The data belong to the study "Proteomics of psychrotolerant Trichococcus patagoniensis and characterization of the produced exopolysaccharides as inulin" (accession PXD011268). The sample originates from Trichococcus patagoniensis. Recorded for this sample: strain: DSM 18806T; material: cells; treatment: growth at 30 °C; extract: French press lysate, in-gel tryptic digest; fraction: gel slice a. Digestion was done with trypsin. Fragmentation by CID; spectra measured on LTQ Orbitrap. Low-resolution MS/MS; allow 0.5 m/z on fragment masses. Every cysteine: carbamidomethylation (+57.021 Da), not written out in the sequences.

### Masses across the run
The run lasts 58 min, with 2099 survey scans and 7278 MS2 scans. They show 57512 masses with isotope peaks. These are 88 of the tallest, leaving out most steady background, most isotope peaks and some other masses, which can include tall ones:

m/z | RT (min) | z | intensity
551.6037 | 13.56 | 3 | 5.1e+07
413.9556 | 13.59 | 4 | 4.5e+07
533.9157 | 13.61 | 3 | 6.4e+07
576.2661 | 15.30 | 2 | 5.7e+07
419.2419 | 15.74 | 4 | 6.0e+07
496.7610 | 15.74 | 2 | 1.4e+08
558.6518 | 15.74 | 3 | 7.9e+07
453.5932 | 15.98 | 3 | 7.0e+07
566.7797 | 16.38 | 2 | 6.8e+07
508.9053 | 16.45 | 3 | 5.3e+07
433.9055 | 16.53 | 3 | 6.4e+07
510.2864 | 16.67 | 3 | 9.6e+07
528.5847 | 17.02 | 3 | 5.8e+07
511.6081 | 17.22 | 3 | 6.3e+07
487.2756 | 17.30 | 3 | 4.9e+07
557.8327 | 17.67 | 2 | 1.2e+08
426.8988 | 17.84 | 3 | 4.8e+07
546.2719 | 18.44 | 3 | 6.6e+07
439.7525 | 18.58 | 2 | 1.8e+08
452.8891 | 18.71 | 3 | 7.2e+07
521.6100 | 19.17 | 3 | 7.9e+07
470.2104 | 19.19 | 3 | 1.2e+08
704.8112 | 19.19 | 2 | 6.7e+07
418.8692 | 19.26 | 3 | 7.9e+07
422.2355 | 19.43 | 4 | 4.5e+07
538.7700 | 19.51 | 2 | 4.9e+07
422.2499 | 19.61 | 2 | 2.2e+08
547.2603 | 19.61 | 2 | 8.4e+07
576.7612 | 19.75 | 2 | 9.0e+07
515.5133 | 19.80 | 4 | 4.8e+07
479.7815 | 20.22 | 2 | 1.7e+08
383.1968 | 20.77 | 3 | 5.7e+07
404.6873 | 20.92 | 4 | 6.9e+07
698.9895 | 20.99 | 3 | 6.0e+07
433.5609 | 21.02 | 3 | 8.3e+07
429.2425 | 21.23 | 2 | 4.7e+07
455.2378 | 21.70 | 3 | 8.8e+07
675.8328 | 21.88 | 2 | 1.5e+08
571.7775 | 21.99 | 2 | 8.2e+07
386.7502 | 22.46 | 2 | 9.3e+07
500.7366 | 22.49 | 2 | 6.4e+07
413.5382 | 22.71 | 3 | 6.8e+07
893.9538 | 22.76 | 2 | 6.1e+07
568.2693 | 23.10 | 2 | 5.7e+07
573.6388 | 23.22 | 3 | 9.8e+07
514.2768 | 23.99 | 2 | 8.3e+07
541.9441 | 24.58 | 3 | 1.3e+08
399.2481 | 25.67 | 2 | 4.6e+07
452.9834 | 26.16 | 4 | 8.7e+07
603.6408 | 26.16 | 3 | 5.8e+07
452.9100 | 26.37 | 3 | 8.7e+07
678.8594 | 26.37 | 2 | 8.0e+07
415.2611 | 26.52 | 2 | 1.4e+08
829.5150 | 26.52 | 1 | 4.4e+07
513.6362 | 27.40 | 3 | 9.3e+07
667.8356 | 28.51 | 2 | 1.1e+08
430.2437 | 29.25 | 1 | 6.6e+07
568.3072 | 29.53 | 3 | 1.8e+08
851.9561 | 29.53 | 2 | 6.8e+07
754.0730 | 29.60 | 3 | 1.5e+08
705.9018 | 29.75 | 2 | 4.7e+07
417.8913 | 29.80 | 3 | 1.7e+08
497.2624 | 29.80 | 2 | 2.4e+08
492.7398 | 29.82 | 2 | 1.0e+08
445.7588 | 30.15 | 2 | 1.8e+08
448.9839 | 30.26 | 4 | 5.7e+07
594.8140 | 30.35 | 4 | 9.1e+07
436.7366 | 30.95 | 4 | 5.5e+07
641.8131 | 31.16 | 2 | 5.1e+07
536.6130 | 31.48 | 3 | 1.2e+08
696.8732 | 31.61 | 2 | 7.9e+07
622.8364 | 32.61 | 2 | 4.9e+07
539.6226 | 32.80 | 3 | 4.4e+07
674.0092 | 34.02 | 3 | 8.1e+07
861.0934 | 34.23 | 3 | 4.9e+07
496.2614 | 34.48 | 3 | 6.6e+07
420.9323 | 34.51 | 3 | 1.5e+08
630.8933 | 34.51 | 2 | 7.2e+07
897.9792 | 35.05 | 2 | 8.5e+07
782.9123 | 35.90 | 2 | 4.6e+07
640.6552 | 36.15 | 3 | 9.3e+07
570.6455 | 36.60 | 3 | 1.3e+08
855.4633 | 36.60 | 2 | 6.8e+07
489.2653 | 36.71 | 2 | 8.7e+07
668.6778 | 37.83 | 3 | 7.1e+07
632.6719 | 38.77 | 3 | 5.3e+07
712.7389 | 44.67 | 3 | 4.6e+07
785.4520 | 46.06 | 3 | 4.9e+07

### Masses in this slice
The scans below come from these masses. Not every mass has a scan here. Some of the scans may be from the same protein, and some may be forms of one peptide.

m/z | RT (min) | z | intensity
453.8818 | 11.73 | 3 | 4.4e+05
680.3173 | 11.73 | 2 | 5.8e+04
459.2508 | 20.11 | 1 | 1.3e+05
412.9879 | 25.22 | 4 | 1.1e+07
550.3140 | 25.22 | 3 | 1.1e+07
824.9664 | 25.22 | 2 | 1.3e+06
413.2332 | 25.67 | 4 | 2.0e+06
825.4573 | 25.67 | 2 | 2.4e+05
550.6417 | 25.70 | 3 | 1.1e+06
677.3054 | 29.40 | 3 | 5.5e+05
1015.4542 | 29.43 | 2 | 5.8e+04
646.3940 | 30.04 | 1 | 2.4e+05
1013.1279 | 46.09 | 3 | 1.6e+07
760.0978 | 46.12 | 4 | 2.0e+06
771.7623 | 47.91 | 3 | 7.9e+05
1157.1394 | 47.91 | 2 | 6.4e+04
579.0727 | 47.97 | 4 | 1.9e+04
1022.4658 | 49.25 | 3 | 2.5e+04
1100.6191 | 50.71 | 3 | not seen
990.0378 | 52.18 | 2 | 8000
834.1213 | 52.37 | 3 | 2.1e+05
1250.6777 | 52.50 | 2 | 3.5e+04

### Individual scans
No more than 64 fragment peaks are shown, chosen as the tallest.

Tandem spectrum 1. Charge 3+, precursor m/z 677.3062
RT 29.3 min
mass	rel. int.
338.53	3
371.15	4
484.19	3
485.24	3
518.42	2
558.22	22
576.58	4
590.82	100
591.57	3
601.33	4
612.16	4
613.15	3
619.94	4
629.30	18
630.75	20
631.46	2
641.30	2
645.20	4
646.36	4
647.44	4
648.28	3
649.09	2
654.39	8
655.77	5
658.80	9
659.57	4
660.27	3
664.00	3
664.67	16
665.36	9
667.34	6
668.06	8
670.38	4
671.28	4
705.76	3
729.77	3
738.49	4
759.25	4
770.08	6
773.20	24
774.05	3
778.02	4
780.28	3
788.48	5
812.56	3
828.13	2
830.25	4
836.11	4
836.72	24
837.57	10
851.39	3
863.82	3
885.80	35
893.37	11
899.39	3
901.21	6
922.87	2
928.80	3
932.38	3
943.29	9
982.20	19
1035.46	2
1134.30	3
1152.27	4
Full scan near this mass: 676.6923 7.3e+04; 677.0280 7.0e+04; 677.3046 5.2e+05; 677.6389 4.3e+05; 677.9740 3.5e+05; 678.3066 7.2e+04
Leading candidate: SGDPQWVTESIAGM(+15.99)AHDGR
Probability correct: 0.99
Ions assigned: 484.19 y4; 759.25 y7; 830.25 y8; 630.75 y12^2; 773.20 y14^2; 885.80 y16^2; 590.82 y16^3; 629.30 y17^3; 485.24 b5; 664.67 b13^2; 943.29 y9 or y17^2

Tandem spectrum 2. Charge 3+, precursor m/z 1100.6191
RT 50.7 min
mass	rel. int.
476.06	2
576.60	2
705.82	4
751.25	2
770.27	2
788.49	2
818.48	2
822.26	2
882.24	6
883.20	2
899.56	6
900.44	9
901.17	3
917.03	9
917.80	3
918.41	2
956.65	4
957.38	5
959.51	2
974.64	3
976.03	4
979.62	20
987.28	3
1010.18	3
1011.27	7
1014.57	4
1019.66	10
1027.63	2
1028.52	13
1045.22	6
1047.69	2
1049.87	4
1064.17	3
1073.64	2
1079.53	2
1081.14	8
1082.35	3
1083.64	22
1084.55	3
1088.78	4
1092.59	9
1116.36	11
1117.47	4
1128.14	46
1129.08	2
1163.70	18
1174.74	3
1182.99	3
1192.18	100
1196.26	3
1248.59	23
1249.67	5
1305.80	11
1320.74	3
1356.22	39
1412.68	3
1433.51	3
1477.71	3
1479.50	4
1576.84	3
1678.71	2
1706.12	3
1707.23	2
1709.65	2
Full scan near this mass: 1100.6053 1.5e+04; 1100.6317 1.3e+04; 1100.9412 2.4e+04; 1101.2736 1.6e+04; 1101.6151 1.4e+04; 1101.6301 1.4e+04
Leading candidate: FLNTLTNLGAAPEPNLTVLWSTKLPEGFKK
Probability correct: 0.90
Ions assigned: 1433.51 y12; 979.62 y17^2; 1092.59 y19^2; 1128.14 y20^2; 1163.70 y21^2; 1192.18 y22^2; 1248.59 y23^2; 1305.80 y24^2; 1356.22 y25^2; 1412.68 y26^2; 476.06 b4; 917.03 b8; 1045.22 b10; 1116.36 b11; 1083.64 b20^2 or y19-H2O^2; 1117.47 b11 iso1

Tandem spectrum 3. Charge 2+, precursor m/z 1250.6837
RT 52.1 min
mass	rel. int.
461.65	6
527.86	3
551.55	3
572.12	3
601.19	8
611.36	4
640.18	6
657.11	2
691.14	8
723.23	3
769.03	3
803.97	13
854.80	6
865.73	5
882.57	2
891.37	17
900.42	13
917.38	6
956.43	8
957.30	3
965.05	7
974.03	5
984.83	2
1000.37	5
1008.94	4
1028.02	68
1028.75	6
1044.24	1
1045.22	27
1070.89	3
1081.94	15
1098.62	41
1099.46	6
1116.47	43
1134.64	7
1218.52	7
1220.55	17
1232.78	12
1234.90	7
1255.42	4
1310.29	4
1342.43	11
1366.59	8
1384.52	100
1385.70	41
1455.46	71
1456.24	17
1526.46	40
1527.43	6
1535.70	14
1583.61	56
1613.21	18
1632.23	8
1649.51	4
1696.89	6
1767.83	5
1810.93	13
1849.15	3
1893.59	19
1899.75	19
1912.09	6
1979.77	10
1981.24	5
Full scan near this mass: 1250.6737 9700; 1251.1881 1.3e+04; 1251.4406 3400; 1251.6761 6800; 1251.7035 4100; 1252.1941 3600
Against scan 2, this peptide measures about 799.48 Da lighter. The peaks in common include that scan's b8, b10 and b11.
Leading candidate: FLNTLTNLGAAPEPNLTVLWSTK
Probability correct: 0.90
Ions assigned: 1384.52 y12; 1455.46 y13; 1526.46 y14; 1583.61 y15; 1810.93 y17; 803.97 b7; 917.38 b8; 1045.22 b10; 1116.47 b11; 1342.43 b13; 1767.83 b17; 1979.77 b19; 1044.24 y9-NH3; 1366.59 y12-H2O; 572.12 b5-NH3; 900.42 b8-NH3; 1535.70 b15-H2O; 1649.51 b16-NH3; 956.43 y18^2 or b9-H2O; 1385.70 y12 iso1; 1527.43 y14 iso1

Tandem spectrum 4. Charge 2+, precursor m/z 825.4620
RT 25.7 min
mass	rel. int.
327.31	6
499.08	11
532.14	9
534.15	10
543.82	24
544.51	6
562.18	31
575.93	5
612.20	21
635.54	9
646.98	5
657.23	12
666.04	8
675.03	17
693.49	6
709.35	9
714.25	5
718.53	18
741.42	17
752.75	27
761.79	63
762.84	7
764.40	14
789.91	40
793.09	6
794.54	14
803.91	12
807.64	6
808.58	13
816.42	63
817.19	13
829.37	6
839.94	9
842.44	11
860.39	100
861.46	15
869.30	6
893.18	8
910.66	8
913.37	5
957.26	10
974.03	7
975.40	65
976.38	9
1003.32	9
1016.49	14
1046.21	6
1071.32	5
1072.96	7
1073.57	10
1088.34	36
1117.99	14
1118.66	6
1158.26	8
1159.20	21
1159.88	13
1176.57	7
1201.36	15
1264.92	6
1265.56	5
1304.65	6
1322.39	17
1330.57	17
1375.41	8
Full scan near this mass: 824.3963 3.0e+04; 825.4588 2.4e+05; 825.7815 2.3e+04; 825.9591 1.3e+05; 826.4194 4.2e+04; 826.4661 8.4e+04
Leading candidate: TLLYAIN(+0.98)GGVDEKKK
Probability correct: 0.98
Ions assigned: 532.14 y4; 860.39 y8; 975.40 y9; 1088.34 y10; 1322.39 y12; 718.53 y13^2; 562.18 b5; 675.03 b6; 1003.32 b10; 1375.41 b13; 957.26 y9-H2O; 1071.32 y10-NH3; 1304.65 y12-H2O; 657.23 b6-H2O; 829.37 b8-H2O; 534.15 a5; 816.42 parent-H2O^2; 861.46 y8 iso1; 976.38 y9 iso1

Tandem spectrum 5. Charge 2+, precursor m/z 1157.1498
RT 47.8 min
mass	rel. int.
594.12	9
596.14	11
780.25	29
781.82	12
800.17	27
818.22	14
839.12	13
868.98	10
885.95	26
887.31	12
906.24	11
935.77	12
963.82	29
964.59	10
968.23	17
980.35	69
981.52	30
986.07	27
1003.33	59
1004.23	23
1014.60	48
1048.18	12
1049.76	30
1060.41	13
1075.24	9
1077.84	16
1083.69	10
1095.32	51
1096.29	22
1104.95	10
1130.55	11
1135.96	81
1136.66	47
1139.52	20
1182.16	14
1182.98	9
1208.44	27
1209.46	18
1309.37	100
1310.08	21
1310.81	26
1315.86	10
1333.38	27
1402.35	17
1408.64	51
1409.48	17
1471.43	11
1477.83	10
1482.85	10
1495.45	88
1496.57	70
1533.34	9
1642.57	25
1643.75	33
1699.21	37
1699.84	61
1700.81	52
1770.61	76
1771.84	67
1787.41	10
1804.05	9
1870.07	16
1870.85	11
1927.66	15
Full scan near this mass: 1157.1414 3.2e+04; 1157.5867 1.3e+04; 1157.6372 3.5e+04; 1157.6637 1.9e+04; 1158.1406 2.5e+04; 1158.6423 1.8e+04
Leading candidate: TLATGVAGFSVTIDSLSAIKYAK
Probability correct: 0.99
Ions assigned: 780.25 y7; 980.35 y9; 1095.32 y10; 1208.44 y11; 1309.37 y12; 1408.64 y13; 1495.45 y14; 1642.57 y15; 1699.84 y16; 1770.61 y17; 885.95 y17^2; 963.82 y19^2; 1014.60 y20^2; 1049.76 y21^2; 818.22 b9; 1333.38 b14; 596.14 b7-H2O; 800.17 b9-H2O; 887.31 b10-H2O; 1402.35 b15-H2O; 981.52 y9 iso1; 1096.29 y10 iso1; 1209.46 y11 iso1; 1409.48 y13 iso1; 1496.57 y14 iso1; 1700.81 y16 iso1

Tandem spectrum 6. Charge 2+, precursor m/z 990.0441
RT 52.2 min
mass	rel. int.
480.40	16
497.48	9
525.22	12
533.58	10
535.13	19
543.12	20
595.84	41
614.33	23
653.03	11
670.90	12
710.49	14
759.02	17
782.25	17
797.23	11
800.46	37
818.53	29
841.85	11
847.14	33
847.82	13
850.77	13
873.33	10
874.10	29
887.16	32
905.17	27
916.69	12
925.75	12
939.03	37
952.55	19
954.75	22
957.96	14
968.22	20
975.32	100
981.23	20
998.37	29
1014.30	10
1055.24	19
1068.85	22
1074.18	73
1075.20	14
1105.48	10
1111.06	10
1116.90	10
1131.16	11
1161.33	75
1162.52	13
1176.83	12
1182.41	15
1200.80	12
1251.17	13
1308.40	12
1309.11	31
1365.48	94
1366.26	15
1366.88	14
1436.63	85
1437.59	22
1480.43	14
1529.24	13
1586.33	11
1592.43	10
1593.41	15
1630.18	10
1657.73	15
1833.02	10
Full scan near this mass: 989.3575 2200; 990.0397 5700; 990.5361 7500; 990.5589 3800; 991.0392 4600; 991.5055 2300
Leading candidate: TLATGVAGFSVTIDSLS(+27.99)AIK
Probability correct: 0.45
Also possible: TLATGVAGFSVTIDS(+27.99)LSAIK, 0.40
Ions assigned (top candidate): 975.32 y9; 1074.18 y10; 1161.33 y11; 1308.40 y12; 1365.48 y13; 1436.63 y14; 1592.43 y16; 847.14 y17^2; 543.12 b6; 614.33 b7; 905.17 b10; 1105.48 b12; 525.22 b6-H2O; 653.03 b8-H2O; 887.16 b10-H2O; 1075.20 y10 iso1; 1162.52 y11 iso1; 1437.59 y14 iso1

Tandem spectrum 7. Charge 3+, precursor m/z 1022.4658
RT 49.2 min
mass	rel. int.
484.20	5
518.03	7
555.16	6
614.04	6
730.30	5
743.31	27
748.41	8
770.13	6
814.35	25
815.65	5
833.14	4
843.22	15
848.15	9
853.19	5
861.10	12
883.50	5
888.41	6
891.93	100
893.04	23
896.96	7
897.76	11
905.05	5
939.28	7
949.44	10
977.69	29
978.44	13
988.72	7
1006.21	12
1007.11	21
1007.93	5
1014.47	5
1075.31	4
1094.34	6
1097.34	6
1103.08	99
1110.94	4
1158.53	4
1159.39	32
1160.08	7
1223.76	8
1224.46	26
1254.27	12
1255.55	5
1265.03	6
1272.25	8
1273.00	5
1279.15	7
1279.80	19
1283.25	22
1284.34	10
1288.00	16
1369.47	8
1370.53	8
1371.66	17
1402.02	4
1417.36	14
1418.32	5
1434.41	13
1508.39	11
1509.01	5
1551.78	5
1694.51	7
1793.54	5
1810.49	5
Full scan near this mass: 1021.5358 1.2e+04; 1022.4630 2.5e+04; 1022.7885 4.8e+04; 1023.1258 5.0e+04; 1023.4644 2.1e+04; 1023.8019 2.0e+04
Leading candidate: TPEYQELYSGDPQWVT(+27.99)ESIAGMAHDGR
Probability correct: 0.70
Also possible: TPEYQELYSGDPQWVTES(+27.99)IAGMAHDGR, 0.20
Ions assigned (top candidate): 484.20 y4; 555.16 y5; 743.31 y7; 814.35 y8; 1014.47 y10; 1272.25 y12; 1371.66 y13; 891.93 y16^2; 949.44 y17^2; 977.69 y18^2; 1103.08 y20^2; 1159.39 y21^2; 1224.46 y22^2; 1288.00 y23^2; 1369.47 y24^2; 1434.41 y25^2; 861.10 b7; 1283.25 b11; 1508.39 b13; 1694.51 b14; 848.15 b14^2; 1793.54 b15; 897.76 b15^2; 1417.36 b25^2; 1006.21 b8-H2O; 888.41 b15-H2O^2; 843.22 y15^2 or b7-H2O; 1284.34 b11 iso1

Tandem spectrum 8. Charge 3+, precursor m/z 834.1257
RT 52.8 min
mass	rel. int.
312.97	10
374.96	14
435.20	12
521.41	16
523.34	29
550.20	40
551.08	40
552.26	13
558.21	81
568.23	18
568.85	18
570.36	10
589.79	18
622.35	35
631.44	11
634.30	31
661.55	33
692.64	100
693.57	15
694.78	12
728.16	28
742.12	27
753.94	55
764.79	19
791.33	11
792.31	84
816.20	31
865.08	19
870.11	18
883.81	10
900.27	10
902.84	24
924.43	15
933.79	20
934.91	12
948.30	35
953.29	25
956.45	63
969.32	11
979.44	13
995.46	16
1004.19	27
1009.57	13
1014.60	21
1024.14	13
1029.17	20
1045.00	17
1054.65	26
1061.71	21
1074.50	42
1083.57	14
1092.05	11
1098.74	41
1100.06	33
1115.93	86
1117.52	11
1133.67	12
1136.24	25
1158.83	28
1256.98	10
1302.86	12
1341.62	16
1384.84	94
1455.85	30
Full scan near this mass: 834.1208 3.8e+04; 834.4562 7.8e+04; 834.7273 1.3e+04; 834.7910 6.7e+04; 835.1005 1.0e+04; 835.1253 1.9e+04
Relative to scan 2, the neutral mass is about 799.48 Da lighter. Moved by the same mass, divided by the ion's charge: that scan's y12 to 634.30 (y5 here), y22^2 to 792.31 (y15^2 here), y25^2 to 956.45 (y18^2 here).
Leading candidate: FLNTLTNLGAAPEPNLTVLWSTK
Probability correct: 0.90
Ions assigned: 521.41 y4; 634.30 y5; 1061.71 y9; 1158.83 y10; 1384.84 y12; 1455.85 y13; 792.31 y15^2; 956.45 y18^2; 1083.57 b20^2; 550.20 b11-H2O^2

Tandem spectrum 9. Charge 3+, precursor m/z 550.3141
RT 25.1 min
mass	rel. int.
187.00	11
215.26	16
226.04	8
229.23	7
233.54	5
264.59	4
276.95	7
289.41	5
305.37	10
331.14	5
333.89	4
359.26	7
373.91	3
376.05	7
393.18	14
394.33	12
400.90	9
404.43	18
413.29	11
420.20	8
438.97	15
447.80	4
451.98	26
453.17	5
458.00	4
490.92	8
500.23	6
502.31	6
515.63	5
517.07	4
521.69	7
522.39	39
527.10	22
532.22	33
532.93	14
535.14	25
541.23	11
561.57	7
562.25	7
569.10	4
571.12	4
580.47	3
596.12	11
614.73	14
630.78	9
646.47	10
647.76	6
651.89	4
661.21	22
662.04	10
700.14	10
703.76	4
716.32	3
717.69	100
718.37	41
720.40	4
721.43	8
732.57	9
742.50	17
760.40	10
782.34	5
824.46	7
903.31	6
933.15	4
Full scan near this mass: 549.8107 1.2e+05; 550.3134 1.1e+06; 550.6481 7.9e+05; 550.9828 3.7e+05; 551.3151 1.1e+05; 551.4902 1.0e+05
Leading candidate: TLLYAINGGVDEKKK
Probability correct: 0.90
Ions assigned: 532.22 y4; 661.21 y12^2; 717.69 y13^2; 215.26 b2; 562.25 b5; 393.18 y7-H2O^2; 187.00 a2

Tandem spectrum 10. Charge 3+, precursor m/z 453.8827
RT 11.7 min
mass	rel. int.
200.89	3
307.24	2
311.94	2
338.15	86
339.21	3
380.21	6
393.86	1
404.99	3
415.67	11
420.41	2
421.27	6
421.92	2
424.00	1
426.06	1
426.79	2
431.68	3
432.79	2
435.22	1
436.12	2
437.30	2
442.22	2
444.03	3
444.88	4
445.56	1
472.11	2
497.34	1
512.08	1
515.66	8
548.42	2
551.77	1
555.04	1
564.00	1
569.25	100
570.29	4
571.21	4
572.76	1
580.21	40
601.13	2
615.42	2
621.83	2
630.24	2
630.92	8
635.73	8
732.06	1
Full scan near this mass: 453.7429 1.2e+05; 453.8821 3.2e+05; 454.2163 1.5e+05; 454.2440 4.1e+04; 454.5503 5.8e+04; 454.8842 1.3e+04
Leading candidate: VTESIAGM(+15.99)AHDGR
Probability correct: 0.99
Ions assigned: 380.21 y7^2; 415.67 y8^2; 515.66 y10^2; 580.21 y11^2; 630.92 y12^2

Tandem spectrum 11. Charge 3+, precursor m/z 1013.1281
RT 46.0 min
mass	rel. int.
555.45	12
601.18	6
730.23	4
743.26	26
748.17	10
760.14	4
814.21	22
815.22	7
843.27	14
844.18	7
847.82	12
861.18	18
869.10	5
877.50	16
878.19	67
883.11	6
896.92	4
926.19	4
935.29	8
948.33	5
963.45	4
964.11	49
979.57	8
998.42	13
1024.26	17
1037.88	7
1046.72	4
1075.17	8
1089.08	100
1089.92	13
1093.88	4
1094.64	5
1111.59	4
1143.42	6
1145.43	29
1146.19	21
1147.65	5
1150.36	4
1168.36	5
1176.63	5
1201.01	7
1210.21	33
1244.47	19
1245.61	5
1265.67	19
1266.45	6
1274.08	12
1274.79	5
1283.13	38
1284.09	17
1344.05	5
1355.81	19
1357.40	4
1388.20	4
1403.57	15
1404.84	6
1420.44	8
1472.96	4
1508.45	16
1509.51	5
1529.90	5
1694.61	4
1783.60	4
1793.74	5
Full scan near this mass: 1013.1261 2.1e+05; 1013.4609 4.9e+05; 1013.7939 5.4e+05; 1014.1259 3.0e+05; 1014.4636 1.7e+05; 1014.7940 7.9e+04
Leading candidate: TPEYQELYSGDPQWVTESIAGMAHDGR
Probability correct: 0.99
Ions assigned: 743.26 y7; 814.21 y8; 1143.42 y11; 1244.47 y12; 878.19 y16^2; 935.29 y17^2; 964.11 y18^2; 1089.08 y20^2; 1145.43 y21^2; 1210.21 y22^2; 1274.08 y23^2; 1355.81 y24^2; 1420.44 y25^2; 748.17 b6; 861.18 b7; 1024.26 b8; 1168.36 b10; 1283.13 b11; 1508.45 b13; 1694.61 b14; 847.82 b14^2; 1793.74 b15; 1176.63 b21^2; 1403.57 b25^2; 998.42 y19-H2O^2; 1201.01 y22-H2O^2; 601.18 b5-H2O; 730.23 b6-H2O; 843.27 b7-H2O; 1150.36 b10-H2O; 815.22 y8 iso1; 1245.61 y12 iso1; 1284.09 b11 iso1; 1509.51 b13 iso1

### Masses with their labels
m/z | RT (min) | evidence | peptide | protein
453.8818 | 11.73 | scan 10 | VTESIAGM(+15.99)AHDGR | Formate acetyltransferase (A0A2T5IKY9)
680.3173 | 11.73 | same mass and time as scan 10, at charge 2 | VTESIAGM(+15.99)AHDGR | Formate acetyltransferase (A0A2T5IKY9)
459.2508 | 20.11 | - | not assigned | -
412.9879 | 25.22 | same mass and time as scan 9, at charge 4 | TLLYAINGGVDEKKK | Formate acetyltransferase (A0A2T5IKY9)
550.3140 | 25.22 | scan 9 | TLLYAINGGVDEKKK | Formate acetyltransferase (A0A2T5IKY9)
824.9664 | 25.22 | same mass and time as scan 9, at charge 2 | TLLYAINGGVDEKKK | Formate acetyltransferase (A0A2T5IKY9)
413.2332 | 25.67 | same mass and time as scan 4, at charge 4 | TLLYAIN(+0.98)GGVDEKKK | Formate acetyltransferase (A0A2T5IKY9)
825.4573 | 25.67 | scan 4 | TLLYAIN(+0.98)GGVDEKKK | Formate acetyltransferase (A0A2T5IKY9)
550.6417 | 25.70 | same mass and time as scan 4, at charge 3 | TLLYAIN(+0.98)GGVDEKKK | Formate acetyltransferase (A0A2T5IKY9)
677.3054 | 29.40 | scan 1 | SGDPQWVTESIAGM(+15.99)AHDGR | Formate acetyltransferase (A0A2T5IKY9)
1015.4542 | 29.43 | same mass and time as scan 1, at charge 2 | SGDPQWVTESIAGM(+15.99)AHDGR | Formate acetyltransferase (A0A2T5IKY9)
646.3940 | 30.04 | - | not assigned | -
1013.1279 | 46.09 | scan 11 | TPEYQELYSGDPQWVTESIAGMAHDGR | Formate acetyltransferase (A0A2T5IKY9)
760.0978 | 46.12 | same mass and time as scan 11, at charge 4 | TPEYQELYSGDPQWVTESIAGMAHDGR | Formate acetyltransferase (A0A2T5IKY9)
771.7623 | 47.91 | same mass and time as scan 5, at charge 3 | TLATGVAGFSVTIDSLSAIKYAK | Formate acetyltransferase (A0A2T5IKY9)
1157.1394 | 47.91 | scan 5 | TLATGVAGFSVTIDSLSAIKYAK | Formate acetyltransferase (A0A2T5IKY9)
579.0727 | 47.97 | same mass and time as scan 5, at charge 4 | TLATGVAGFSVTIDSLSAIKYAK | Formate acetyltransferase (A0A2T5IKY9)
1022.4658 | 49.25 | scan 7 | TPEYQELYSGDPQWVT(+27.99)ESIAGMAHDGR (site uncertain) | Formate acetyltransferase (A0A2T5IKY9)
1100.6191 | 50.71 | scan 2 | FLNTLTNLGAAPEPNLTVLWSTKLPEGFKK | Formate acetyltransferase (A0A2T5IKY9)
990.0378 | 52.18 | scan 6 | TLATGVAGFSVTIDSLS(+27.99)AIK (site uncertain) | Formate acetyltransferase (A0A2T5IKY9)
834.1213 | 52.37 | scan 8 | FLNTLTNLGAAPEPNLTVLWSTK | Formate acetyltransferase (A0A2T5IKY9)
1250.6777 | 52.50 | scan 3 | FLNTLTNLGAAPEPNLTVLWSTK | Formate acetyltransferase (A0A2T5IKY9)

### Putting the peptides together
- Scans 1, 2, 3, 4, 5, 6, 7, 8, 9, 10 and 11: 8 peptides of Formate acetyltransferase (C8U37_10827, A0A2T5IKY9). These scans cover residues 309-335, 345-374, 429-443 and 509-531 of its 742 residues.